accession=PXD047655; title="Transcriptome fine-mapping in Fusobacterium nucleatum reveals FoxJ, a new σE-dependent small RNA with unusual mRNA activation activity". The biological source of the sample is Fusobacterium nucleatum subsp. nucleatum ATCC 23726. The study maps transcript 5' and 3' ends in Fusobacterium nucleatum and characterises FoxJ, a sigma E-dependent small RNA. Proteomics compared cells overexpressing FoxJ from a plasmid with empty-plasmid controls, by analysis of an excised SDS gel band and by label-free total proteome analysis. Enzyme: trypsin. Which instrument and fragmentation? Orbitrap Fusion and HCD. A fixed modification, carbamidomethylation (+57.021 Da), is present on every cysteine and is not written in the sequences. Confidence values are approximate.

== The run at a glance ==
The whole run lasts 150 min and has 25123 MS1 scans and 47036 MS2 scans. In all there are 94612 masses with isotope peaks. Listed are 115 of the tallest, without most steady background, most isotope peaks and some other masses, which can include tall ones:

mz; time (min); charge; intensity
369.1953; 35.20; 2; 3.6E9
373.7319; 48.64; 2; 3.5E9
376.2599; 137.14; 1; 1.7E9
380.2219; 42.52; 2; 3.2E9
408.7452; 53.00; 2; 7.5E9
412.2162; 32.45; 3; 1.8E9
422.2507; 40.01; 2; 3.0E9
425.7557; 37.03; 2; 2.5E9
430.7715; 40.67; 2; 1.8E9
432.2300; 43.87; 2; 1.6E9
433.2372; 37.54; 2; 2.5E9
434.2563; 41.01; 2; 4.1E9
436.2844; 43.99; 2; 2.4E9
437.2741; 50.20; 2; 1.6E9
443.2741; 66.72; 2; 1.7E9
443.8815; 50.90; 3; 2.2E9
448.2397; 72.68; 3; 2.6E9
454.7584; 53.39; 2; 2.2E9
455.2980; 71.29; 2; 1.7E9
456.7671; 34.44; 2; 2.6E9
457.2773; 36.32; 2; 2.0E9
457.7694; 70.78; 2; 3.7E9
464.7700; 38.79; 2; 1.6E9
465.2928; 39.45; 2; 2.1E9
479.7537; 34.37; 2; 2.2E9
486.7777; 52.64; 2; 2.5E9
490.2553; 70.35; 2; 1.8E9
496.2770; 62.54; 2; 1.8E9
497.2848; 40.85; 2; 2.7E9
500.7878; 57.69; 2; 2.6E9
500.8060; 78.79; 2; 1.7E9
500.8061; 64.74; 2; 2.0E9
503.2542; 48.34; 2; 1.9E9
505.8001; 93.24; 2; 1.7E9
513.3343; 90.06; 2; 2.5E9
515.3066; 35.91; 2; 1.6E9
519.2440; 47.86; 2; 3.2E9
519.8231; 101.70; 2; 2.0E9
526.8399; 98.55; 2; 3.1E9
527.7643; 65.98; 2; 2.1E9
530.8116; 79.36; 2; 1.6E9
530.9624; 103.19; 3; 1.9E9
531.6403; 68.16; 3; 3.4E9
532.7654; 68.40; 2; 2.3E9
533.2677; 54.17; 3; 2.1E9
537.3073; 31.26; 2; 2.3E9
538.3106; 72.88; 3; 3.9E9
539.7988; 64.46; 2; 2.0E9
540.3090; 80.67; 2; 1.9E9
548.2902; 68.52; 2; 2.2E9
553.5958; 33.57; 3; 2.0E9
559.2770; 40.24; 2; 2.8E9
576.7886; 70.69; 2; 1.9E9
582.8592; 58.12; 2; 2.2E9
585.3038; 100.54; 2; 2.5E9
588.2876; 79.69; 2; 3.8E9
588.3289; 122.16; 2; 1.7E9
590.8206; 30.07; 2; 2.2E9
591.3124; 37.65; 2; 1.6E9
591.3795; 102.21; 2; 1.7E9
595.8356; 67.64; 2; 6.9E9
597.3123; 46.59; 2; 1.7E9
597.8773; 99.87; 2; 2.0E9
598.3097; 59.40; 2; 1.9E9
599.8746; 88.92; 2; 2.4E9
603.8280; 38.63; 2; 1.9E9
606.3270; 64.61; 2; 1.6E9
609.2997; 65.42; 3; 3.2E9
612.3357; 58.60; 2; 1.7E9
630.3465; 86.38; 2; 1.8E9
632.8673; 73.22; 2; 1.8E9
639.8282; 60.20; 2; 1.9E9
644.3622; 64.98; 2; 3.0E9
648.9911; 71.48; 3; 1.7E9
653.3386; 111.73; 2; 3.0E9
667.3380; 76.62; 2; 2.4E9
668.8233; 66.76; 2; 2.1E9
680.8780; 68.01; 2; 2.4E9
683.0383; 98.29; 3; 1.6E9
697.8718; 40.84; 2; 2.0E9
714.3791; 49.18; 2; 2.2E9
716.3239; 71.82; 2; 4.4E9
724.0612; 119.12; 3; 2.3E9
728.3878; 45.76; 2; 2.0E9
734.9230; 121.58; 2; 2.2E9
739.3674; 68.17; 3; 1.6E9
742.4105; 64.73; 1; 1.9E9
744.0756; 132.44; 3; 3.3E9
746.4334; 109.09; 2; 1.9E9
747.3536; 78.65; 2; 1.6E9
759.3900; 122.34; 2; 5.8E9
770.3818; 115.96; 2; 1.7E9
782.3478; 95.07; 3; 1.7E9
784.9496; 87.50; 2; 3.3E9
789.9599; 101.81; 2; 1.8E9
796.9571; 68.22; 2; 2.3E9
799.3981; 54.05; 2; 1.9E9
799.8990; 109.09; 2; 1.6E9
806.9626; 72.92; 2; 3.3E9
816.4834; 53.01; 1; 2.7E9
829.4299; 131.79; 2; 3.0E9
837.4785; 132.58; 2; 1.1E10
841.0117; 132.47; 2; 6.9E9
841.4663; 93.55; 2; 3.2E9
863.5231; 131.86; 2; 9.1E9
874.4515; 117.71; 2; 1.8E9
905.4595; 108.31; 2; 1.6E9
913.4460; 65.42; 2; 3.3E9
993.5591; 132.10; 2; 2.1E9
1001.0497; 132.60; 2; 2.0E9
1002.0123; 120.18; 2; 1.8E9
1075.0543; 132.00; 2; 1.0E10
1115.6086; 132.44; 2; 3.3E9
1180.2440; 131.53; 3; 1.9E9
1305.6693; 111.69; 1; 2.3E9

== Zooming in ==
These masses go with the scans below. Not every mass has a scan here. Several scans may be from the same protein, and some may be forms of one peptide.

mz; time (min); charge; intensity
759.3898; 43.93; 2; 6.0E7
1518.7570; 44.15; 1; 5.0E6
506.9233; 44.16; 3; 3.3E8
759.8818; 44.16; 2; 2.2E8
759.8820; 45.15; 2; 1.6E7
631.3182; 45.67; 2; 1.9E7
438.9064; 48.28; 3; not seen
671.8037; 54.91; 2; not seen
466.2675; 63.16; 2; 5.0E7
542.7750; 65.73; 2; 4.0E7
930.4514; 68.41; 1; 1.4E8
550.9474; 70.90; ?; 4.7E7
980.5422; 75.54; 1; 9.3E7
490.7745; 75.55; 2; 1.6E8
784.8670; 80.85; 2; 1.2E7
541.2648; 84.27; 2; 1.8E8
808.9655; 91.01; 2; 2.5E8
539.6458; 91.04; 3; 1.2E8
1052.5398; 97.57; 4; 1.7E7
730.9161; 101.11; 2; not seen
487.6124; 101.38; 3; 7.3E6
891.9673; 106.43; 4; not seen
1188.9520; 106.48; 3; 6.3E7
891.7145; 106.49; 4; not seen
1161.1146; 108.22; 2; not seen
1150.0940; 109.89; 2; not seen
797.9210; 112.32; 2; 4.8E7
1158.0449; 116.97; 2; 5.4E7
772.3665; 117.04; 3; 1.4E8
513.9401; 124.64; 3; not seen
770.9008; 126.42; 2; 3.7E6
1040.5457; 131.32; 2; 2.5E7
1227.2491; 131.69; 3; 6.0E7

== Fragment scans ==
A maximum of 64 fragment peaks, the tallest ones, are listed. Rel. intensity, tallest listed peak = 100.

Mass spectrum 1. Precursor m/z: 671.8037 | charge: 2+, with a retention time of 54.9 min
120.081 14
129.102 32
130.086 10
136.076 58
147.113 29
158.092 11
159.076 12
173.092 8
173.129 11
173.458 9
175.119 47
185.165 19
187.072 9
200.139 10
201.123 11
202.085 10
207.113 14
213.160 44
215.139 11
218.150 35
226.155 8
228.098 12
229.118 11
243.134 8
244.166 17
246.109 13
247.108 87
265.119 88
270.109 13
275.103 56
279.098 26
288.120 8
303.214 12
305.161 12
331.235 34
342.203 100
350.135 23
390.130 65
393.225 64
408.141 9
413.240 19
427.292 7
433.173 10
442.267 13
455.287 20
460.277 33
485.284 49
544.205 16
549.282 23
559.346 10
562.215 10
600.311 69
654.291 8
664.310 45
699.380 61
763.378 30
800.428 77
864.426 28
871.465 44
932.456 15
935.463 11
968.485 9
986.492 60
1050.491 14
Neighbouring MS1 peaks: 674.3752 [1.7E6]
Peak identities: a(2) (265.119); y(7)-CH4SO (800.428); y(5)-CH4SO (600.311); b(3)-H2O (390.130); y(6)-CH4SO (699.380); y(9)-CH4SO (986.492); imm(Y) (136.076); b(2)-H2O (275.103); y(4)-CH4SO (485.284); y(1) (175.119); y(5) (664.310); y(8)-CH4SO (871.465); y(6) (763.378); y(7) (864.426); YDA internal (350.135); y(4) (549.282); y(9) (1050.491); DAT-H2O internal (270.109); y(1)-NH3 (158.092); y(8) (935.463); b(5)-H2O (562.215); b(3) (408.141); DAT internal (288.120)
Plausible peptides: {"EYDATVDNLM[Oxidation]R": "secure"}
From: Outer membrane protein, OMP85 family (HMPREF0397_1768, D5REY3)

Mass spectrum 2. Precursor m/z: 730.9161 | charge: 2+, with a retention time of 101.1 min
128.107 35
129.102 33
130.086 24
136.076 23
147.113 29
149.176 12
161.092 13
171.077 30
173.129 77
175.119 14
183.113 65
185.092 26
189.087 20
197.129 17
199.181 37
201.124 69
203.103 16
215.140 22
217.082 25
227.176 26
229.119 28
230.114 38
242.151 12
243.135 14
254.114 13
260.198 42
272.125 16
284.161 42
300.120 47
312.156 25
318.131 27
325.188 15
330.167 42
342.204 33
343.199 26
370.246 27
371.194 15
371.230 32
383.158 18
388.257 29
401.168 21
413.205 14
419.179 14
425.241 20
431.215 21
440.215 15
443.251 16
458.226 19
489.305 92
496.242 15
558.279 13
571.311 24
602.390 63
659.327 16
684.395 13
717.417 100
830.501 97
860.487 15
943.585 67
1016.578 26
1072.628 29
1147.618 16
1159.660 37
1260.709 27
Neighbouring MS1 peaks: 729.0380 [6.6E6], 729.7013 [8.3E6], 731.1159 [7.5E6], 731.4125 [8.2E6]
Peak identities: y(6) (717.417); y(7) (830.501); y(4) (489.305); a(2) (173.129); b(2) (201.124); y(8) (943.585); b(2)-H2O (183.113); y(5) (602.390); TSE-H2O internal (300.120); SEL internal (330.167); y(2) (260.198); b(3)-H2O (284.161); TQ internal (230.114); y(10) (1159.660); LL-CO internal (199.181); LLD internal (342.204); y(1)-H2O (129.102); y(3)-NH3 (371.230); TS-H2O internal (171.077); y(9) (1072.628); y(1) (147.113); y(3) (388.257); LD internal (229.119); y(11) (1260.709); y(3)-H2O (370.246); TSE internal (318.131); LL internal (227.176); ITQ internal (343.199); TT-H2O internal (185.092); SEL-H2O internal (312.156); SE internal (217.082); y(1)-NH3 (130.086); IT internal (215.140); TSEL internal (431.215); TS internal (189.087); DITQ internal (458.226); IT-H2O internal (197.129); TT internal (203.103); SELL internal (443.251); ITQ-H2O internal (325.188); b(4)-H2O (371.194); TTSE internal (419.179); EL internal (243.135); TS-CO internal (161.092); QL internal (242.151)
Plausible peptides: {"VTTSELLDITQLK": "secure"}
From: Outer membrane protein, OMP85 family (HMPREF0397_1768, D5REY3)

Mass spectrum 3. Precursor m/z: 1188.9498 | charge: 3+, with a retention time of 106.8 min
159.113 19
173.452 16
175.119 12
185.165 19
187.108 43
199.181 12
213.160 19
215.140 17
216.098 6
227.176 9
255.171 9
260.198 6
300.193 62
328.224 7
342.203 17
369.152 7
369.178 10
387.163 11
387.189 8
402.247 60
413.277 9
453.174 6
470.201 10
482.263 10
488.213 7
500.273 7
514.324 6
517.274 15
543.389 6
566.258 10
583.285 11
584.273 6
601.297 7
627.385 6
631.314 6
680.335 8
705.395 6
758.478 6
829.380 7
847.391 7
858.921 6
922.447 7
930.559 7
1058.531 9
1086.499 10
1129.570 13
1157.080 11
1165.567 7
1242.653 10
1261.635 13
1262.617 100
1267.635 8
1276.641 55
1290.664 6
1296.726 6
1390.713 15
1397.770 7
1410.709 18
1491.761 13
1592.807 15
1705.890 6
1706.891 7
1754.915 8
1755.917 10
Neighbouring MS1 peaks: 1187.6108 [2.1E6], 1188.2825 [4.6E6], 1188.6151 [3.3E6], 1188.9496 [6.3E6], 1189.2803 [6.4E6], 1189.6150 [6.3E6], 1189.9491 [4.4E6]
Peak identities: y(11) (1262.617); b(3) (300.193); y(3) (402.247); y(23)^2+ (1276.641); b(2) (187.108); VI internal (213.160); VI-CO internal (185.165); a(2) (159.113); IT internal (215.140); y(12) (1390.713); y(4) (517.274); y(14) (1592.807); y(13) (1491.761); II-CO internal (199.181); y(1) (175.119); y(10)^2+ (583.285); TGNN internal (387.163); II internal (227.176); b(4) (413.277); y(5) (680.335); PTST internal (387.189); y(23)-H2O^2+ (1267.635); PTSTI internal (500.273); y(7) (922.447); y(15) M+1 (1706.891); IIT internal (328.224); y(10) (1165.567); y(15) (1705.890); b(5) (514.324); PTSTIM internal (631.314); NT internal (216.098)
Plausible peptides: {"SVIITGNNTIPTSTIMSELTTKPGSVQNYN[Deamidated]NLR": "probable"}
From: Outer membrane protein, OMP85 family (HMPREF0397_1768, D5REY3)

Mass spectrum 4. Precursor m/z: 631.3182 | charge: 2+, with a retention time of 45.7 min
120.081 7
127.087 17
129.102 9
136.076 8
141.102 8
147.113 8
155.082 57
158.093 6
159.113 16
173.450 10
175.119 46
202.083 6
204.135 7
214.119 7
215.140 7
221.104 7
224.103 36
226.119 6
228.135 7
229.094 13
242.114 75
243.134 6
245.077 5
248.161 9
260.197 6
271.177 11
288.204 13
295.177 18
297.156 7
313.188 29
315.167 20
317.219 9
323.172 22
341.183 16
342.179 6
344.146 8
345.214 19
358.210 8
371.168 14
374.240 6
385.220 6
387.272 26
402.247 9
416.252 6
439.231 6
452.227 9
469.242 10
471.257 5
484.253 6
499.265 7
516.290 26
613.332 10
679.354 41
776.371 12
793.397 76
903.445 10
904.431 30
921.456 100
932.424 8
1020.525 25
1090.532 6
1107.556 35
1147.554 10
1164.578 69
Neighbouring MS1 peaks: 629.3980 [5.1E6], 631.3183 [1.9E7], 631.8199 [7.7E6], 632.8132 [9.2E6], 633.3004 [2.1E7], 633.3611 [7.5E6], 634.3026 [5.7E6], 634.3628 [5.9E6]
Peak identities: y(7) (921.456); y(6) (793.397); b(3) (242.114); y(10) (1164.578); b(2) (155.082); y(1) (175.119); y(5) (679.354); b(3)-H2O (224.103); y(9) (1107.556); y(7)-NH3 (904.431); a(4) (313.188); y(4) (516.290); y(8) (1020.525); b(4)-H2O (323.172); SVQ internal (315.167); a(2) (127.087); b(4) (341.183); y(2) (288.204); NN internal (229.094); y(6)-NH3 (776.371); y(2)-NH3 (271.177); y(10)-NH3 (1147.554); b(5) (469.242); y(3) (402.247); imm(Y) (136.076); SVQ-H2O internal (297.156); VQ internal (228.135); y(4)-NH3 (499.265); a(3) (214.119); VQN internal (342.179); y(1)-NH3 (158.093); y(3)-NH3 (385.220); y(9)-NH3 (1090.532)
Plausible peptides: {"PGSVQNYNNLR": "secure"}
From: Outer membrane protein, OMP85 family (HMPREF0397_1768, D5REY3)

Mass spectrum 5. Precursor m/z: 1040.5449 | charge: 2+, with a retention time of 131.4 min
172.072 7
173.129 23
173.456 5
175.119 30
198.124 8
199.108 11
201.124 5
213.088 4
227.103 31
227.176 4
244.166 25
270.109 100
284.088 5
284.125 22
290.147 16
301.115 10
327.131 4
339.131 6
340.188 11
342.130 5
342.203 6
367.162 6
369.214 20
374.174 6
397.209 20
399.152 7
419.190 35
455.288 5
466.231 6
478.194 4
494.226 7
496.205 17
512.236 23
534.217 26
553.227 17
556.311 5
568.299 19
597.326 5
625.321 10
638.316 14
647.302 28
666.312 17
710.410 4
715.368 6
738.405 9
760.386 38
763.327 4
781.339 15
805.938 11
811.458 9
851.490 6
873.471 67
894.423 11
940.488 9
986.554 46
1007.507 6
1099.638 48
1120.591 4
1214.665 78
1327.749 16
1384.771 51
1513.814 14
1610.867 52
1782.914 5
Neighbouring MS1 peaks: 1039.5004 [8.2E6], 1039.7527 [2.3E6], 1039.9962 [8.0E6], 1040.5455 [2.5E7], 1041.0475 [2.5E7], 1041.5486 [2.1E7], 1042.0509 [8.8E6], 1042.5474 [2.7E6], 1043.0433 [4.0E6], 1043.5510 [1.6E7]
Peak identities: PGD internal (270.109); y(10) (1214.665); y(7) (873.471); y(14) (1610.867); y(12) (1384.771); y(9) (1099.638); y(8) (986.554); y(6) (760.386); y(3) (419.190); PE internal (227.103); y(1) (175.119); y(5) (647.302); y(4) (534.217); PEGID internal (512.236); a(2) (173.129); PEG internal (284.125); PEGI internal (397.209); PGDPEG internal (553.227); PGDPE internal (496.205); y(11) (1327.749); y(2) (290.147); y(13) (1513.814); PE-CO internal (199.108); y(14)^2+ (805.938); PEGIDL internal (625.321); y(17)^2+ (940.488); GDPE internal (399.152); PGDP internal (367.162); IDL internal (342.203); y(16) (1782.914); b(2) (201.124); IDLI internal (455.288); DPE internal (342.130); DP internal (213.088); LI internal (227.176)
Plausible peptides: {"SIPGDPEGIDLILLIDEDR": "secure"}
From: Outer membrane protein, OMP85 family (HMPREF0397_1768, D5REY3)

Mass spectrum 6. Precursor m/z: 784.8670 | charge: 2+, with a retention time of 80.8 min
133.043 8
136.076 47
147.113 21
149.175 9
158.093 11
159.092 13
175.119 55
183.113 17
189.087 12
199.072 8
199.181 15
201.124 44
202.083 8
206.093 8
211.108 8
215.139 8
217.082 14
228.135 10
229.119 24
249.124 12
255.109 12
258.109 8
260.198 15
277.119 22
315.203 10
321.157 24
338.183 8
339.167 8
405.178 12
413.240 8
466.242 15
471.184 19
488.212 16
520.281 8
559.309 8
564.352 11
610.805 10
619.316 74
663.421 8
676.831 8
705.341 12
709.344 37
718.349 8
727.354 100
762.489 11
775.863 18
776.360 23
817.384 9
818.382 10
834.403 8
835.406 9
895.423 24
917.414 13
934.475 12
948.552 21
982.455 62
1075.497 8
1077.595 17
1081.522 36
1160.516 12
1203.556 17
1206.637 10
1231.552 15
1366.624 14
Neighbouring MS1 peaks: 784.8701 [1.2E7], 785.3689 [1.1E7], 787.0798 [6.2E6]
Peak identities: y(12)^2+ (727.354); y(10)^2+ (619.316); y(8) (982.455); y(1) (175.119); imm(Y) (136.076); y(6) (709.344); y(9) (1081.522); y(7) (895.423); y(2)-NH3 (321.157); prec-NH3^2+ (776.360); b(4)-NH3 (471.184); prec-H2O^2+ (775.863); a(11) (1203.556); b(4) (488.212); b(11) (1231.552); y(4) (466.242); b(2) (217.082); b(8) (917.414); imm(W) (159.092); b(10) (1160.516); a(2) (189.087); y(1)-NH3 (158.093); y(10)-NH3^2+ (610.805); y(12)-H2O^2+ (718.349); y(11)^2+ (676.831); b(2)-H2O (199.072); y(2) (338.183)
Plausible peptides: {"DTDRVSWGWGAYR": "secure"}
From: Outer membrane protein, OMP85 family (HMPREF0397_1768, D5REY3)

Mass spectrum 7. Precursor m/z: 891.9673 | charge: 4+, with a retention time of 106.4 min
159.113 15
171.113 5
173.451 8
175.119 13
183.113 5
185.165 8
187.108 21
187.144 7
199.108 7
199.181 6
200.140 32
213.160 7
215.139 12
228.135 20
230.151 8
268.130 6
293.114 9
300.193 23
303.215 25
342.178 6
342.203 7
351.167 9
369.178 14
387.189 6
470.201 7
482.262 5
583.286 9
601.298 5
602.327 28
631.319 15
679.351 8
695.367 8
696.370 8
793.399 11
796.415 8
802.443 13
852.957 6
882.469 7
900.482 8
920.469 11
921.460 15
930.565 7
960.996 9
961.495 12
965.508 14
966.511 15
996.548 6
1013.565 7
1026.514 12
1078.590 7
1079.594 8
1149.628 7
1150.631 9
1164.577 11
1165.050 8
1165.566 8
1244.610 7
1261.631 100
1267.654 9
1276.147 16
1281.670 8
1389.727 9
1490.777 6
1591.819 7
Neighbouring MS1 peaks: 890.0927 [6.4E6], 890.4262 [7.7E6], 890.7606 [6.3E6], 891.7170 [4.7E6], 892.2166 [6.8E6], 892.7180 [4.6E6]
Peak identities: y(11) (1261.631); VQ-CO internal (200.140); b(3) (300.193); b(2) (187.108); VQ internal (228.135); y(23)^2+ (1276.147); y(11)^2+ (631.319); y(7) (921.460); a(2) (159.113); y(1) (175.119); y(17)^2+ M+1 (961.495); IT internal (215.139); y(18)^2+ (1026.514); y(6) (793.399); y(10) (1164.577); y(17)^2+ (960.996); y(12) (1389.727); PGSVQN internal (583.286); TK internal (230.151); y(5) (679.351); y(14)^2+ (796.415); b(13)-NH3 (1281.670); y(12)^2+ (695.367); b(9) (900.482); VI-CO internal (185.165); b(10) (1013.565); PT internal (199.108); b(9)-H2O (882.469); IT-CO internal (187.144); y(11)-NH3 (1244.610); VI internal (213.160); y(14) (1591.819); y(13) (1490.777); b(10)-NH3 (996.548); VQN internal (342.178); y(15)^2+ (852.957); PTST internal (387.189); PT-CO internal (171.113)
Plausible peptides: {"SVIITGNNTIPTSTIMSELTTKPGSVQNYNNLR selected as M+1": "secure"}
From: Outer membrane protein, OMP85 family (HMPREF0397_1768, D5REY3)

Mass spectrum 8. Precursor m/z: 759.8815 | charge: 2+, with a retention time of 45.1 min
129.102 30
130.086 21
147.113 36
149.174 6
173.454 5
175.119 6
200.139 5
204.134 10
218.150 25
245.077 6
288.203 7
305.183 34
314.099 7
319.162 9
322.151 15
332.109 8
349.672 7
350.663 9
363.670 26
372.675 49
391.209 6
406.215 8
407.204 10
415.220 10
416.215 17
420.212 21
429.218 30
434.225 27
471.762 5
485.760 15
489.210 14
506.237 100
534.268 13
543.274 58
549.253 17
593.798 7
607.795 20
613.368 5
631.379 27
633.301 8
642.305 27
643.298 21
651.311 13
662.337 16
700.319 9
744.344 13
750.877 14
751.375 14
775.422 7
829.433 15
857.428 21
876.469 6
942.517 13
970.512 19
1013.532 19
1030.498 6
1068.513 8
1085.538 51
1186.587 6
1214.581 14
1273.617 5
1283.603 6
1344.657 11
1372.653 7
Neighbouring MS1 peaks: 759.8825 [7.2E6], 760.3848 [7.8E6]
Peak identities: y(1) (147.113); y(1)-H2O (129.102); y(1)-NH3 (130.086); prec-NH3^2+ (751.375); prec-H2O^2+ (750.877); a(13) (1344.657); y(2) (204.134); y(3) (319.162); b(13) (1372.653); b(9) (1030.498)
Plausible peptides: {"FSEVRPDAQVAN[Deamidated]GK": "uncertain", "LGLDPM[Oxidation]TARNTDAK": "outside chance"}
The fragments do not clearly separate these candidates.
From: Outer membrane protein, OMP85 family (HMPREF0397_1768, D5REY3), if the peptide is right

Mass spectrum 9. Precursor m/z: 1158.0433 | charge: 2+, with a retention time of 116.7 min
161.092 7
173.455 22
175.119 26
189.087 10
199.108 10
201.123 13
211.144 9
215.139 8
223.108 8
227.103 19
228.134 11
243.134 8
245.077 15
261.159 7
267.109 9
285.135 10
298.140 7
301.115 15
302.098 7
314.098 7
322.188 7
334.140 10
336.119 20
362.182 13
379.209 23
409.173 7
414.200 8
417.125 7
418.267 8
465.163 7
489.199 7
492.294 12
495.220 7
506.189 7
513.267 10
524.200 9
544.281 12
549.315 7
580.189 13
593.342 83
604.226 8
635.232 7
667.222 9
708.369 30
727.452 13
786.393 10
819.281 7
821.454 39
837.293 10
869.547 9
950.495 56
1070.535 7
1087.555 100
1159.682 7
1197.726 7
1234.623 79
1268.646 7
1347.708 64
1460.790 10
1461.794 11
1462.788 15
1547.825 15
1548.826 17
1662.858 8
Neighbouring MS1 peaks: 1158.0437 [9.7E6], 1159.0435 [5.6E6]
Peak identities: y(9) (1087.555); y(5) (593.342); y(10) (1234.623); y(11) (1347.708); y(8) (950.495); y(7) (821.454); y(6) (708.369); y(1) (175.119); y(3) (379.209); YGD internal (336.119); y(13) M+1 (1548.826); DE internal (245.077); y(13) (1547.825); y(12) M+2 (1462.788); y(3)-NH3 (362.182); SI internal (201.123); y(4) (492.294); y(12) M+1 (1461.794); y(12) (1460.790); FH internal (285.135); b(8)-H2O (837.293); b(3)-H2O (334.140); b(2) (189.087); HE internal (267.109); b(5) (524.200); EI internal (243.134); y(14) (1662.858); TI internal (215.139); GDED internal (417.125); GDE internal (302.098); b(5)-H2O (506.189); y(2) (322.188); LF internal (261.159); b(4) (409.173); a(2) (161.092); b(6)-H2O (635.232); YGDE internal (465.163); HEID internal (495.220); y(9)-NH3 (1070.535)
Plausible peptides: {"TSYGDEDSILFHEIDTIGFR": "secure"}
From: Outer membrane protein, OMP85 family (HMPREF0397_1768, D5REY3)

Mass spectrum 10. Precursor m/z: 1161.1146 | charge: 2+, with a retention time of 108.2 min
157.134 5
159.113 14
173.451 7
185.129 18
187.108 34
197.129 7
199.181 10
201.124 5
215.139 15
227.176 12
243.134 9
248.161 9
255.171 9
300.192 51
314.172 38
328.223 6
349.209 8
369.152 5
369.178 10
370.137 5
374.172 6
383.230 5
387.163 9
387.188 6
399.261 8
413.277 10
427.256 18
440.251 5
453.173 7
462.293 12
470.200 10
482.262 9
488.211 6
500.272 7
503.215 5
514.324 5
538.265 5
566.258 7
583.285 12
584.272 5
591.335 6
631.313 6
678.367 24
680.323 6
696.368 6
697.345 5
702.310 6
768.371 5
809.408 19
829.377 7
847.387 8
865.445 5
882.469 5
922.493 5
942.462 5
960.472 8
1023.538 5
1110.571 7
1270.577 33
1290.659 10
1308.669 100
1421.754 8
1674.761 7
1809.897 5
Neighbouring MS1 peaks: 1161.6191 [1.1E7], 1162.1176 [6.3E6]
Relative to scan 3, the neutral mass is about 1243.61 Da lighter. Recurring here: that scan's b(2), b(3), b(4) and b(5).
Peak identities: y(12) (1308.669); b(3) (300.192); b(2) (187.108); y(6) (678.367); y(7) (809.408); IT internal (215.139); a(2) (159.113); II internal (227.176); y(4) (462.293); b(4) (413.277); y(12)-H2O (1290.659); II-CO internal (199.181); TGNN internal (387.163); y(2) (248.161); EL internal (243.134); y(3) (349.209); y(13) (1421.754); y(10) (1110.571); IT-H2O internal (197.129); PTSTI internal (500.272); PTSTIM internal (631.313); y(5) (591.335); IIT internal (328.223); PTST internal (387.188); b(9)-H2O (882.469); y(8) (922.493); b(5) (514.324); y(9) (1023.538)
Plausible peptides: {"SVIITGNNTIPTSTIMSELTTK": "secure"}
From: Outer membrane protein, OMP85 family (HMPREF0397_1768, D5REY3)

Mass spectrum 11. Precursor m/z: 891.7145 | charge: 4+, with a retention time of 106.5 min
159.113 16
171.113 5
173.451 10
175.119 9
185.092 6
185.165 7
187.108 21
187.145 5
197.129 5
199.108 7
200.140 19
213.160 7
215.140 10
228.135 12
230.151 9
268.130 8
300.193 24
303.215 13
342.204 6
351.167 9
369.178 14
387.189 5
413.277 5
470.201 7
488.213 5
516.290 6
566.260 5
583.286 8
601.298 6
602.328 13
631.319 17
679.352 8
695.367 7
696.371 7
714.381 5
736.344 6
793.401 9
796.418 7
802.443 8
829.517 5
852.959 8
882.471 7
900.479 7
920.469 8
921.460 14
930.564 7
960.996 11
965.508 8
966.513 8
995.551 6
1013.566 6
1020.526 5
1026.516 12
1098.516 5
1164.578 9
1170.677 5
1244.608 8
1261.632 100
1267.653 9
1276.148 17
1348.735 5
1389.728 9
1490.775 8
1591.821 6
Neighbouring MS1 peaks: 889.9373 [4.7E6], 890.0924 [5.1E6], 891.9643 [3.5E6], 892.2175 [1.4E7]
Relative to scan 3, this peptide measures about 1.00 Da lighter. Shared peaks include scan 3's b(2), b(3), b(4) and y(1). Shifted by that mass: scan 3's y(5) to 679.352, y(7) to 921.460, y(10) to 1164.578, y(11) to 1261.632, y(12) to 1389.728.
Peak identities: y(11) (1261.632); b(3) (300.193); b(2) (187.108); VQ-CO internal (200.140); y(11)^2+ (631.319); y(23)^2+ (1276.148); a(2) (159.113); y(7) (921.460); VQ internal (228.135); y(18)^2+ (1026.516); y(17)^2+ (960.996); IT internal (215.140); y(12) (1389.728); TK internal (230.151); y(10) (1164.578); y(6) (793.401); y(1) (175.119); PGSVQN internal (583.286); y(11)-NH3 (1244.608); y(13) (1490.775); y(5) (679.352); y(15)^2+ (852.959); b(9) (900.479); y(14)^2+ (796.418); PT internal (199.108); VI internal (213.160); y(12)^2+ (695.367); b(9)-H2O (882.471); VI-CO internal (185.165); y(14) (1591.821); b(10) (1013.566); y(4) (516.290); b(10)-H2O (995.551); PT-CO internal (171.113); b(4) (413.277); IT-CO internal (187.145); y(8) (1020.526); PTST internal (387.189); IT-H2O internal (197.129)
Plausible peptides: {"SVIITGNNTIPTSTIMSELTTKPGSVQNYNNLR": "secure"}
From: Outer membrane protein, OMP85 family (HMPREF0397_1768, D5REY3)

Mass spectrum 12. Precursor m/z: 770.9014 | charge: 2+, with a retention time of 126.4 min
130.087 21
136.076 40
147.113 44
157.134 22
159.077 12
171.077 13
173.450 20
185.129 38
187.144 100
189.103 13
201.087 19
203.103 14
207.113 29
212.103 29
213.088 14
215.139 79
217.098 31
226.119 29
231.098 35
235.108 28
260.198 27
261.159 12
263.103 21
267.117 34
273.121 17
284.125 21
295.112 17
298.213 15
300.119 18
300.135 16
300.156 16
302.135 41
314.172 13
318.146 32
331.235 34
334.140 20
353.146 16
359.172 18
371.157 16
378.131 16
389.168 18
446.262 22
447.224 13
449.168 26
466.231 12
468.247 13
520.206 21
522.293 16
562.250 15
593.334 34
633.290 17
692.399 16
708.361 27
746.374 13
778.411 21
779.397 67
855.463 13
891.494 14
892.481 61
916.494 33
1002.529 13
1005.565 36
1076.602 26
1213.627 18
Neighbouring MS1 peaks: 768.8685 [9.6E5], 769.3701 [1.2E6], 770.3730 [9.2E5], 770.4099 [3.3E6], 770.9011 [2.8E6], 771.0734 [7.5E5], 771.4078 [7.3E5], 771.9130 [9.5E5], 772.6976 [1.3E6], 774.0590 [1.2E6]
Peak identities: y(7) (779.397); y(8) (892.481); y(1) (147.113); TEA internal (302.135); y(9) (1005.565); y(5) (593.334); y(3) (331.235); b(3)-H2O (318.146); b(2)-H2O (217.098); a(2) (207.113); b(2) (235.108); y(6) (708.361); y(2) (260.198); y(10) (1076.602); ADFN[Deamidated] internal (449.168); y(4) (446.262); TEA-H2O internal (284.125); y(1)-NH3 (130.087); ADF internal (334.140); STEA internal (389.168); LAD internal (300.156); DFN[Deamidated] internal (378.131); ALL internal (298.213); LADF internal (447.224); EAL internal (314.172)
Plausible peptides: {"FSTEALLADFN[Deamidated]ALK": "secure"}
From: Outer membrane protein, OMP85 family (HMPREF0397_1768, D5REY3)

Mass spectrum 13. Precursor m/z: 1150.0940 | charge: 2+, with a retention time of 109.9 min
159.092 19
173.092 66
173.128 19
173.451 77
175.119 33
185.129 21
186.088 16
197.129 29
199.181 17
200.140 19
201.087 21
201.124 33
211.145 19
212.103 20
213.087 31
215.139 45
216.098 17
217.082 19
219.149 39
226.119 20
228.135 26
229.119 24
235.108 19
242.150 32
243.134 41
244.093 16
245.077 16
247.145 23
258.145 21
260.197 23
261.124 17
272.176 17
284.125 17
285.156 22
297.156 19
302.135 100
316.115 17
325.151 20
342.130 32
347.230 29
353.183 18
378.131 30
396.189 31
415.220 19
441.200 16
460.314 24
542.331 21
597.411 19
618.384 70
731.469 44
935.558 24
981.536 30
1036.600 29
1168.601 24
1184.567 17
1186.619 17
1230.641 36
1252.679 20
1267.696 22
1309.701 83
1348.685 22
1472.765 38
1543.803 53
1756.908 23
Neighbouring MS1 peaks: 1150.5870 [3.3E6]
Peak identities: b(3) (302.135); y(13) (1309.701); y(6) (618.384); b(2) (173.092); y(15) (1543.803); y(7) (731.469); y(14) (1472.765); y(3) (347.230); y(10) (1036.600); GVA internal (228.135); y(9) (935.558); y(4) (460.314); y(2) (260.197); y(18) (1756.908); GGVA internal (285.156); y(12) (1252.679); b(4) (415.220); b(3)-H2O (284.125)
Plausible peptides: {"TAELQGGVAYGSETGFLGTLSLK": "secure"}
From: Outer membrane protein, OMP85 family (HMPREF0397_1768, D5REY3)

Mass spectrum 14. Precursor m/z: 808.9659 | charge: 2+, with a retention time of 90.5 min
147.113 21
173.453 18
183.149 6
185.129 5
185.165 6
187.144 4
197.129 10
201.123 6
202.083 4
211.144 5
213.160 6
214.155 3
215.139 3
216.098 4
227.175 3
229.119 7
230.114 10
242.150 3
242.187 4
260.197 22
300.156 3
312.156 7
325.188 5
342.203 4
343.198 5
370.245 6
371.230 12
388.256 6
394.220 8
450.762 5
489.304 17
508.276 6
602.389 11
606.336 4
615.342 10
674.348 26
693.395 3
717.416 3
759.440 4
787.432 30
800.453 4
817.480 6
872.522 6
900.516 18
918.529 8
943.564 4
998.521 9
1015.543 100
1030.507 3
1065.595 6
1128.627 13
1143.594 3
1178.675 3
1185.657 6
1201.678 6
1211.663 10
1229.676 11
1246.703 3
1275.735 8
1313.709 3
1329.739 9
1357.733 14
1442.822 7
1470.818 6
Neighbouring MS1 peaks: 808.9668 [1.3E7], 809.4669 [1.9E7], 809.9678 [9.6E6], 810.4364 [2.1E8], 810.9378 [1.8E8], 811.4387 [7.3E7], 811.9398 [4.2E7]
Against scan 2, the neutral mass is about 156.10 Da heavier. Shared peaks include that scan's y(1), y(2), y(3), y(4), y(5) and y(6).
Peak identities: b(9) (1015.543); b(7) (787.432); b(6) (674.348); y(2) (260.197); y(1) (147.113); b(8) (900.516); y(4) (489.304); b(12) (1357.733); b(10) (1128.627); y(3)-NH3 (371.230); b(11) (1229.676); y(5) (602.389); b(11)-H2O (1211.663); TQ internal (230.114); b(11)^2+ (615.342); IT-H2O internal (197.129); a(12) (1329.739); b(9)-NH3 (998.521); b(7)^2+ (394.220); y(13)-H2O (1442.822); LD internal (229.119); b(9)^2+ (508.276); VT internal (201.123); a(8) (872.522); a(11) (1201.678); b(13) (1470.818); y(3) (388.256); y(3)-H2O (370.245); ITQ-H2O internal (325.188); ITQ internal (343.198); b(8)^2+ (450.762); prec-NH3^2+ (800.453); LLD internal (342.203); IT-CO internal (187.144); y(2)-H2O (242.187); a(7) (759.440); b(11)-H2O^2+ (606.336); IT internal (215.139); QL internal (242.150); y(6) (717.416); QL-CO internal (214.155); LL internal (227.175)
Plausible peptides: {"RVTTSELLDITQLK": "secure"}
From: Outer membrane protein, OMP85 family (HMPREF0397_1768, D5REY3)

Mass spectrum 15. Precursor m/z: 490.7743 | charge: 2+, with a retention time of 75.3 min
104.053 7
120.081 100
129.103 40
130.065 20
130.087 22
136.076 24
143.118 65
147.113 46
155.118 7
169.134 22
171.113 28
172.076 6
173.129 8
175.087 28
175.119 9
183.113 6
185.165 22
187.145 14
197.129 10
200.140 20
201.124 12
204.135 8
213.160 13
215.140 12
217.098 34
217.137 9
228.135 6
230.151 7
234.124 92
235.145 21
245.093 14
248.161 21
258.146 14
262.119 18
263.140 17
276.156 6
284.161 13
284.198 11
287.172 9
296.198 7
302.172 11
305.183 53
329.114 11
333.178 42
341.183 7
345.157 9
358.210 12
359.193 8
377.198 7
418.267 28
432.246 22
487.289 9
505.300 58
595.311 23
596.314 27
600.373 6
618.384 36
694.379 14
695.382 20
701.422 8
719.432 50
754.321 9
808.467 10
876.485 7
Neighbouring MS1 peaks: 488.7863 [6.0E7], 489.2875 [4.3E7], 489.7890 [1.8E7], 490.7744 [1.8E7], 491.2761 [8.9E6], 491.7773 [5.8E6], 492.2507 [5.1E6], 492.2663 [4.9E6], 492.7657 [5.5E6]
Peak identities: imm(F) (120.081); a(2) (234.124); y(5) (505.300); y(3) (305.183); y(7) (719.432); y(1) (147.113); y(1)-H2O (129.103); y(6) (618.384); y(4) (418.267); y(1)-NH3 (130.087); y(2) (248.161); b(2) (262.119); TL-CO internal (187.145); b(2)-NH3 (245.093); SLG internal (258.146); TLS-H2O internal (284.161); TL internal (215.140); y(4)-NH3^2+ (201.124); TLS internal (302.172); TL-H2O internal (197.129); b(3)-H2O (345.157); y(3)-H2O (287.172); y(5)-H2O (487.289); y(7)-H2O (701.422); SLGT internal (359.193); y(2)-H2O (230.151); y(6)-H2O (600.373)
Plausible peptides: {"NFTLSLGTK": "secure"}
From: Outer membrane protein, OMP85 family (HMPREF0397_1768, D5REY3)
Probably mixed in: GLLVYVGEK, 2+, precursor 489.29. Ions: b(2) (171.113); y(2) (276.156); b(3) (284.198); y(3) (333.178); y(4) (432.246); y(5) (595.311); y(6) (694.379)

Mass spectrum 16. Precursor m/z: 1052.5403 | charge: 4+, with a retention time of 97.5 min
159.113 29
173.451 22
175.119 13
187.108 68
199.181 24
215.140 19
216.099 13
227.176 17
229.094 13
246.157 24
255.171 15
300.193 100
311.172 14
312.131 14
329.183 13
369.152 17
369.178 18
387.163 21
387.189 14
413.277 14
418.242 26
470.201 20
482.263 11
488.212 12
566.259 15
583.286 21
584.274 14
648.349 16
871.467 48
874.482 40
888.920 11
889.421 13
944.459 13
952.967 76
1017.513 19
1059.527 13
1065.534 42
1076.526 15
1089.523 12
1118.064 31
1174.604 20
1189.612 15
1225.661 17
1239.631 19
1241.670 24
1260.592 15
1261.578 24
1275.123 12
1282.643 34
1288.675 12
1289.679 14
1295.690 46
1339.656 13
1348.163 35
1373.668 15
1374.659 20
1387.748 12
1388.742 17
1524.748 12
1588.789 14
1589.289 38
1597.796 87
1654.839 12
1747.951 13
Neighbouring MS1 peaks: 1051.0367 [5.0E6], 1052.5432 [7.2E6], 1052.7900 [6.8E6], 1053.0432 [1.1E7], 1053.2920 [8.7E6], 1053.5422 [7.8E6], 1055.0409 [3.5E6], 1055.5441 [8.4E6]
Against scan 11, the neutral mass is about 643.30 Da heavier. The peaks in common include scan 11's b(2), b(3) and b(4). Shifted by that mass, divided by the ion's charge: that scan's y(11)^2+ to 952.967 (y(16)^2+ here), y(14)^2+ to 1118.064 (y(19)^2+ here), y(15)^2+ to 1174.604 (y(20)^2+ here), y(17)^2+ to 1282.643 (y(22)^2+ here), y(18)^2+ to 1348.163 (y(23)^2+ here).
Peak identities: b(3) (300.193); y(28)^2+ (1597.796); y(16)^2+ (952.967); b(2) (187.108); y(28)^3+ (1065.534); y(28)-NH3^2+ (1589.289); y(23)^2+ (1348.163); y(22)^2+ (1282.643); y(19)^2+ (1118.064); a(2) (159.113); y(3) (418.242); II-CO internal (199.181); DRD internal (387.163); PGSVQN internal (583.286); y(20)^2+ (1174.604); IT internal (215.140); II internal (227.176); y(7)^3+ (311.172); b(4) (413.277); y(28)-H2O^2+ (1588.789); PTST internal (387.189); y(23)-NH3^2+ (1339.656); NN internal (229.094); y(16)-NH3^2+ (944.459); NT internal (216.099); NTI internal (329.183)
Plausible peptides: {"SVIITGNNTIPTSTIMSELTTKPGSVQNYNNLREDRDK": "probable"}
From: Outer membrane protein, OMP85 family (HMPREF0397_1768, D5REY3)

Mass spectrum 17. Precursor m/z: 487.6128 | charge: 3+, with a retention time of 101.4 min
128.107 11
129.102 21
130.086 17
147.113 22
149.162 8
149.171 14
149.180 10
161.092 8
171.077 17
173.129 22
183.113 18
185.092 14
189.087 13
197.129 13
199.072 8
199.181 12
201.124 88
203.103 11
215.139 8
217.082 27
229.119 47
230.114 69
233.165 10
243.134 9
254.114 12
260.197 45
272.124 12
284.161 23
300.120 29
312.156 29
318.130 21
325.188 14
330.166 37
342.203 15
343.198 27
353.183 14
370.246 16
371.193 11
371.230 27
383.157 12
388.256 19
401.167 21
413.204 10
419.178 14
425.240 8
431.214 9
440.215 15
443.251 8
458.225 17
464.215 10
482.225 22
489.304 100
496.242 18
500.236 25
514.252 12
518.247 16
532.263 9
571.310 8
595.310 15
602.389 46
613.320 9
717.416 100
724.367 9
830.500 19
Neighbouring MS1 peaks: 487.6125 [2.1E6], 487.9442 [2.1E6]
Same neutral mass as scan 2, at another charge and at about the same time. The peaks in common include that scan's b(2), y(1), y(2), y(3), y(4), y(5), y(6) and y(7).
Peak identities: y(6) (717.416); y(4) (489.304); b(2) (201.124); TQ internal (230.114); LD internal (229.119); y(5) (602.389); y(2) (260.197); SEL internal (330.166); SEL-H2O internal (312.156); TSE-H2O internal (300.120); y(3)-NH3 (371.230); SE internal (217.082); ITQ internal (343.198); b(5)-H2O (500.236); b(3)-H2O (284.161); a(2) (173.129); y(1) (147.113); y(1)-H2O (129.102); TSE internal (318.130); y(7) (830.500); y(3) (388.256); b(2)-H2O (183.113); y(1)-NH3 (130.086); TS-H2O internal (171.077); DITQ internal (458.225); b(5) (518.247); y(3)-H2O (370.246); LLD internal (342.203); TTSE internal (419.178); TT-H2O internal (185.092); ITQ-H2O internal (325.188); TS internal (189.087); IT-H2O internal (197.129); b(4)-H2O (371.193); TT internal (203.103); b(6)-H2O (613.320); TSEL internal (431.214); EL internal (243.134); SELL internal (443.251); IT internal (215.139); SE-H2O internal (199.072); TS-CO internal (161.092)
Plausible peptides: {"VTTSELLDITQLK": "secure"}
From: Outer membrane protein, OMP85 family (HMPREF0397_1768, D5REY3)

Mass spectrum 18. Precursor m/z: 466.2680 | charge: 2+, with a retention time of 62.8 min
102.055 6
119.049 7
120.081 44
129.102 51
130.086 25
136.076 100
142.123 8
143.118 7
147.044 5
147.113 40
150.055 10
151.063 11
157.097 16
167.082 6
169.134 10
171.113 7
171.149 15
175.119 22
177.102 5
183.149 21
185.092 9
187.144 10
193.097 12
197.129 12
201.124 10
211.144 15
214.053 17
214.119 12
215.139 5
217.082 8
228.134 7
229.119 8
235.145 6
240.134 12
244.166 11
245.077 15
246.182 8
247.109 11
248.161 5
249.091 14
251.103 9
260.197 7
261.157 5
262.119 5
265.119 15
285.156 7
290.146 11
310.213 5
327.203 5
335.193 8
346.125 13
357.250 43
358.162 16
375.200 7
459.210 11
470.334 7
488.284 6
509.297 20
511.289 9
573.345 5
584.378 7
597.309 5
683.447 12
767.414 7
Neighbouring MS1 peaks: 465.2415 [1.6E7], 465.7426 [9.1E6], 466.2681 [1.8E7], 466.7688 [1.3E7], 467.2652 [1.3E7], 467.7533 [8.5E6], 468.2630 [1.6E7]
Peak identities: y(1)-H2O (129.102); y(3) (357.250); y(1) (147.113); y(1)-NH3 (130.086); b(2) (249.091); y(6) (683.447); b(2)-CH4SO (185.092); b(5)-CH4SO (511.289); y(5) (584.378); b(7)-H2O (767.414); y(2) (260.197); y(4) (470.334)
Plausible peptides: {"TM[Oxidation]VNLPIK": "secure"}
From: Outer membrane protein, OMP85 family (HMPREF0397_1768, D5REY3)

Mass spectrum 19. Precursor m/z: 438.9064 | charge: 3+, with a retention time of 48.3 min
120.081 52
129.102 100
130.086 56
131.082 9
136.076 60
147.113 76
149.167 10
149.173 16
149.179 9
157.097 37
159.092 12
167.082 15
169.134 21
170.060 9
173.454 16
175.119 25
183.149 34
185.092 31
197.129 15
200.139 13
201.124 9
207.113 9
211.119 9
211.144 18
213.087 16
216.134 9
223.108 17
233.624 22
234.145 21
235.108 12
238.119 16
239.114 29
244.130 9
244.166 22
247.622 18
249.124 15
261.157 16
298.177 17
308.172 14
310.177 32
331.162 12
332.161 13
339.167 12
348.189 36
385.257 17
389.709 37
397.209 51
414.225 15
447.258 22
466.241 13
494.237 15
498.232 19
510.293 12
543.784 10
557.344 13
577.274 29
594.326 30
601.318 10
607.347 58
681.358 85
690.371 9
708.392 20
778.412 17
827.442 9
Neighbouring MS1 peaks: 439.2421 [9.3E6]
Peak identities: y(1)-H2O (129.102); y(1) (147.113); imm(Y) (136.076); y(5) (607.347); y(1)-NH3 (130.086); y(3) (397.209); a(2) (183.149); y(2) (310.177); y(6) (708.392); b(2) (211.144); b(3) (298.177); PSATH internal (494.237); y(7)-H2O^2+ (414.225); y(4) (510.293); y(10)-H2O^2+ (543.784); y(11)^2+ (601.318); y(7)-H2O (827.442)
Plausible peptides: {"IPSATHTPISYK": "secure"}
From: Divergent AAA domain protein (HMPREF0397_1931, D5RFE6)

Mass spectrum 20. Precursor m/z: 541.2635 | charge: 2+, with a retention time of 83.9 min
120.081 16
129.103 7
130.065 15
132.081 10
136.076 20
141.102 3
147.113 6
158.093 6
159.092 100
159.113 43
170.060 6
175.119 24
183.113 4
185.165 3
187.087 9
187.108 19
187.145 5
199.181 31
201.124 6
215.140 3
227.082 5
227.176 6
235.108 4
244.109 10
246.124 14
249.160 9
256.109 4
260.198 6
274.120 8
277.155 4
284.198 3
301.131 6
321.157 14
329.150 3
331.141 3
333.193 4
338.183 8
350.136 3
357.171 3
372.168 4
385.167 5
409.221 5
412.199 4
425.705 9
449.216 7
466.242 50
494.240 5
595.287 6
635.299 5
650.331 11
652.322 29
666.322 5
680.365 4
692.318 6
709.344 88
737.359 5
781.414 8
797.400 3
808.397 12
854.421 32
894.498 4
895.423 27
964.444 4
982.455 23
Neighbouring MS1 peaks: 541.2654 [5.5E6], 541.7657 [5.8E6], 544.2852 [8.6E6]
Relative to scan 6, the neutral mass is about 487.21 Da lighter. Recurring here: that scan's y(1), y(2), y(4), y(6), y(7) and y(8).
Peak identities: imm(W) (159.092); y(6) (709.344); y(4) (466.242); a(2) (159.113); y(5) (652.322); y(7) (895.423); y(1) (175.119); y(8) (982.455); imm(Y) (136.076); b(2) (187.108); y(2)-NH3 (321.157); SW-CO internal (246.124); WG internal (244.109); y(2) (338.183); SW internal (274.120); y(4)-NH3 (449.216); y(1)-NH3 (158.093); GWG internal (301.131); y(6)-NH3 (692.318); y(3) (409.221); y(5)-NH3 (635.299); b(4)-H2O (412.199); GWGA internal (372.168); SW-H2O internal (256.109); y(8)-H2O (964.444); AY internal (235.108); SWG internal (331.141)
Plausible peptides: {"VSWGWGAYR": "secure"}
From: Outer membrane protein, OMP85 family (HMPREF0397_1768, D5REY3)
Probably mixed in: LIGFGVTMSR, 2+, precursor 540.80. Ions: b(2) (227.176); b(3) (284.198); y(4) (494.240); y(6) (650.331); y(7) (797.400); y(8) (854.421)

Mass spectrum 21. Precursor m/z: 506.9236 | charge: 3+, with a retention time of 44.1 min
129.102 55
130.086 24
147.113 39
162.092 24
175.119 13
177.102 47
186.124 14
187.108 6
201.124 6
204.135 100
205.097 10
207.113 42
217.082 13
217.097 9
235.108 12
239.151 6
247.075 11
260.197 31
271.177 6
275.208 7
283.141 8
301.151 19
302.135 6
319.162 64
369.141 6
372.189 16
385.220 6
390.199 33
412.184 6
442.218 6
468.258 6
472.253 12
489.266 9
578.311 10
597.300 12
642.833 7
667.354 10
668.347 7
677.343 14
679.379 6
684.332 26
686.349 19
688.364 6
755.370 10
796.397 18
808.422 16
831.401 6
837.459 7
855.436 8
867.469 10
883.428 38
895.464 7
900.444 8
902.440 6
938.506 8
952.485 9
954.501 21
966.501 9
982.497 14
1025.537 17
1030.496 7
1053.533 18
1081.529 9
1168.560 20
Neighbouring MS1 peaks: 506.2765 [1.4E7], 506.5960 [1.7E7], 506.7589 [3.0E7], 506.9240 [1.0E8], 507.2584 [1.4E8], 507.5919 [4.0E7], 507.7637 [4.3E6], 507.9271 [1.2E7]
Peak identities: y(2) (204.135); y(3) (319.162); y(1)-H2O (129.102); a(2) (207.113); y(1) (147.113); y(4) (390.199); y(1)-NH3 (130.086); y(3)-H2O (301.151); y(13)^2+ (686.349); y(4)-H2O (372.189); y(13)-H2O^2+ (677.343); y(2)-H2O (186.124); SE internal (217.082); SEVR internal (472.253); b(2) (235.108); y(11)^2+ (578.311); y(5) (489.266); b(2)-H2O (217.097); y(9) (900.444); y(12)^2+ (642.833); b(9) (1030.496); y(3)-NH3 (302.135); b(7) (831.401); VRPD internal (468.258); PDAQ internal (412.184); y(2)-NH3 (187.108); EVR internal (385.220); y(7) (688.364); b(8) (902.440)
Plausible peptides: {"FSEVRPDAQVAN[Deamidated]GK": "secure"}
From: Outer membrane protein, OMP85 family (HMPREF0397_1768, D5REY3)

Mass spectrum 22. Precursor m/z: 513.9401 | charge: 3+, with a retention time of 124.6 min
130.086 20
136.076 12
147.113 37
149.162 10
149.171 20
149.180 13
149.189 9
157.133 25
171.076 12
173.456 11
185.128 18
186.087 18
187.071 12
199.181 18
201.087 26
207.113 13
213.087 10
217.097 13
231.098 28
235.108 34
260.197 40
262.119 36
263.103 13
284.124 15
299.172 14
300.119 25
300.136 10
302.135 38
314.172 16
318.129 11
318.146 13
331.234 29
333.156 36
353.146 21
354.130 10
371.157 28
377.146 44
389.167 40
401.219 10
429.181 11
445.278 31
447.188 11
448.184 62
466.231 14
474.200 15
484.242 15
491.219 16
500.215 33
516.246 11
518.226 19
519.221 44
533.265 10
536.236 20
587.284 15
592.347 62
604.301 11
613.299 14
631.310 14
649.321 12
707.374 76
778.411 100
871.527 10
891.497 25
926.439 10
Relative to scan 12, the neutral mass is about 0.99 Da lighter. Recurring here: that scan's b(2), y(1), y(2) and y(3). Moved by the same mass: scan 12's y(4) to 445.278, y(5) to 592.347, y(6) to 707.374, y(7) to 778.411, y(8) to 891.497.
Peak identities: y(7) (778.411); y(6) (707.374); ADFN internal (448.184); y(5) (592.347); DFN internal (377.146); STEA internal (389.167); y(2) (260.197); TEA internal (302.135); y(1) (147.113); FNA internal (333.156); b(2) (235.108); y(4) (445.278); y(3) (331.234); STE-H2O internal (300.119); y(8) (891.497); y(1)-NH3 (130.086); b(5) (536.236); b(5)-H2O (518.226); EAL internal (314.172); TEA-H2O internal (284.124); b(6)-H2O (631.310); NAL internal (299.172); b(3)-H2O (318.146); a(2) (207.113); b(2)-H2O (217.097); b(6) (649.321); STE internal (318.129); b(4)-H2O (447.188)
Plausible peptides: {"FSTEALLADFNALK": "secure"}
From: Outer membrane protein, OMP85 family (HMPREF0397_1768, D5REY3)

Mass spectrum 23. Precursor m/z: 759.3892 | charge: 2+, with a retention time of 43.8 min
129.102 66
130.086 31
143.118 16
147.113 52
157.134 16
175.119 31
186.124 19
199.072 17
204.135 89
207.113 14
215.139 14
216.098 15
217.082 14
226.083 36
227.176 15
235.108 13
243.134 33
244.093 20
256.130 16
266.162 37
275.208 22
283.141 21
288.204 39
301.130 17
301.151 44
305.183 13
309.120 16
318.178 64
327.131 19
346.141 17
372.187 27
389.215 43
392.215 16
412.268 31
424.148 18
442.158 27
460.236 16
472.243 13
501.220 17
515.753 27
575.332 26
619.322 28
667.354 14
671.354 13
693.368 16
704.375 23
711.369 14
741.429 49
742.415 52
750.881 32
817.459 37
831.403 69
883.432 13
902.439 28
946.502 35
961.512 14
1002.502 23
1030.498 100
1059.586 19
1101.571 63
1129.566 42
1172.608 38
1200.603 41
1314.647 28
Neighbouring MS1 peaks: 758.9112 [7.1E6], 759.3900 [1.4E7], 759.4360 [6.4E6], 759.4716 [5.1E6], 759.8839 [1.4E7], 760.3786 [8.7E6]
Relative to scan 21, the neutral mass is about 0.99 Da lighter. The peaks in common include that scan's b(2), b(7), b(8), b(9), y(1) and y(2). Moved by the same mass: that scan's y(3) to 318.178, y(4) to 389.215.
Peak identities: b(9) (1030.498); y(2) (204.135); b(7) (831.403); y(1)-H2O (129.102); y(3) (318.178); a(10) (1101.571); y(1) (147.113); y(3)-NH3 (301.151); y(4) (389.215); b(10) (1129.566); b(11) (1200.603); a(11) (1172.608); prec-NH3^2+ (750.881); y(1)-NH3 (130.086); b(8) (902.439); b(12) (1314.647); b(5) (619.322); b(9)^2+ (515.753); y(4)-NH3 (372.187); a(9) (1002.502); y(2)-H2O (186.124); b(3)-H2O (346.141); SE-H2O internal (199.072); a(2) (207.113); SE internal (217.082); b(2) (235.108)
Plausible peptides: {"FSEVRPDAQVANGK": "secure"}
From: Outer membrane protein, OMP85 family (HMPREF0397_1768, D5REY3)

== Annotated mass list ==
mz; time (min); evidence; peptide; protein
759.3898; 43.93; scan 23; FSEVRPDAQVANGK; Outer membrane protein, OMP85 family (D5REY3)
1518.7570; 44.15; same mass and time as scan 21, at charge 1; FSEVRPDAQVAN[Deamidated]GK; Outer membrane protein, OMP85 family (D5REY3)
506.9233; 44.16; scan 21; FSEVRPDAQVAN[Deamidated]GK; Outer membrane protein, OMP85 family (D5REY3)
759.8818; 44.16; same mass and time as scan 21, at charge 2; FSEVRPDAQVAN[Deamidated]GK; Outer membrane protein, OMP85 family (D5REY3)
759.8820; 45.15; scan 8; FSEVRPDAQVAN[Deamidated]GK (only a guess); Outer membrane protein, OMP85 family (D5REY3), if the peptide is right
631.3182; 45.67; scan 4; PGSVQNYNNLR; Outer membrane protein, OMP85 family (D5REY3)
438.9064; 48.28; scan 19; IPSATHTPISYK; Divergent AAA domain protein (D5RFE6)
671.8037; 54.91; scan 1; EYDATVDNLM[Oxidation]R; Outer membrane protein, OMP85 family (D5REY3)
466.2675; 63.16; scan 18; TM[Oxidation]VNLPIK; Outer membrane protein, OMP85 family (D5REY3)
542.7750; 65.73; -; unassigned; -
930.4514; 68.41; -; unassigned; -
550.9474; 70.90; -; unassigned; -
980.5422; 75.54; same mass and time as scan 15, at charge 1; NFTLSLGTK; Outer membrane protein, OMP85 family (D5REY3)
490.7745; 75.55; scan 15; NFTLSLGTK; Outer membrane protein, OMP85 family (D5REY3)
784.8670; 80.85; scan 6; DTDRVSWGWGAYR; Outer membrane protein, OMP85 family (D5REY3)
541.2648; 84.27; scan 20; VSWGWGAYR; Outer membrane protein, OMP85 family (D5REY3)
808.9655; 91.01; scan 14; RVTTSELLDITQLK; Outer membrane protein, OMP85 family (D5REY3)
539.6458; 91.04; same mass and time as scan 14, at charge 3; RVTTSELLDITQLK; Outer membrane protein, OMP85 family (D5REY3)
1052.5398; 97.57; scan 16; SVIITGNNTIPTSTIMSELTTKPGSVQNYNNLREDRDK; Outer membrane protein, OMP85 family (D5REY3)
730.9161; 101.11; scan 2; VTTSELLDITQLK; Outer membrane protein, OMP85 family (D5REY3)
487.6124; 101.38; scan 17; VTTSELLDITQLK; Outer membrane protein, OMP85 family (D5REY3)
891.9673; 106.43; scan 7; SVIITGNNTIPTSTIMSELTTKPGSVQNYNNLR selected as M+1; Outer membrane protein, OMP85 family (D5REY3)
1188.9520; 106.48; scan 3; SVIITGNNTIPTSTIMSELTTKPGSVQNYN[Deamidated]NLR; Outer membrane protein, OMP85 family (D5REY3)
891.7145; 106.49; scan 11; SVIITGNNTIPTSTIMSELTTKPGSVQNYNNLR; Outer membrane protein, OMP85 family (D5REY3)
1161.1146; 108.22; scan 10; SVIITGNNTIPTSTIMSELTTK; Outer membrane protein, OMP85 family (D5REY3)
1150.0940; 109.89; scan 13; TAELQGGVAYGSETGFLGTLSLK; Outer membrane protein, OMP85 family (D5REY3)
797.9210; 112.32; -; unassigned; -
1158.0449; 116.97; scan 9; TSYGDEDSILFHEIDTIGFR; Outer membrane protein, OMP85 family (D5REY3)
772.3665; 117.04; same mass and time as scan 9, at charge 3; TSYGDEDSILFHEIDTIGFR; Outer membrane protein, OMP85 family (D5REY3)
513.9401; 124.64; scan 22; FSTEALLADFNALK; Outer membrane protein, OMP85 family (D5REY3)
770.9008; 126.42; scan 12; FSTEALLADFN[Deamidated]ALK; Outer membrane protein, OMP85 family (D5REY3)
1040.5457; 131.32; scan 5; SIPGDPEGIDLILLIDEDR; Outer membrane protein, OMP85 family (D5REY3)
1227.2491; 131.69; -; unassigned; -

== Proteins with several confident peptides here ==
- Scans 1, 2, 3, 4, 5, 6, 7, 9, 10, 11, 12, 13, 14, 15, 16, 17, 18, 20, 21, 22 and 23: 16 peptides of Outer membrane protein, OMP85 family (HMPREF0397_1768, D5REY3). These scans cover residues 24-31, 58-71, 136-149, 172-185, 200-237, 319-329, 342-383, 419-451 and 461-469 of its 702 residues. Scan 8 may belong here too.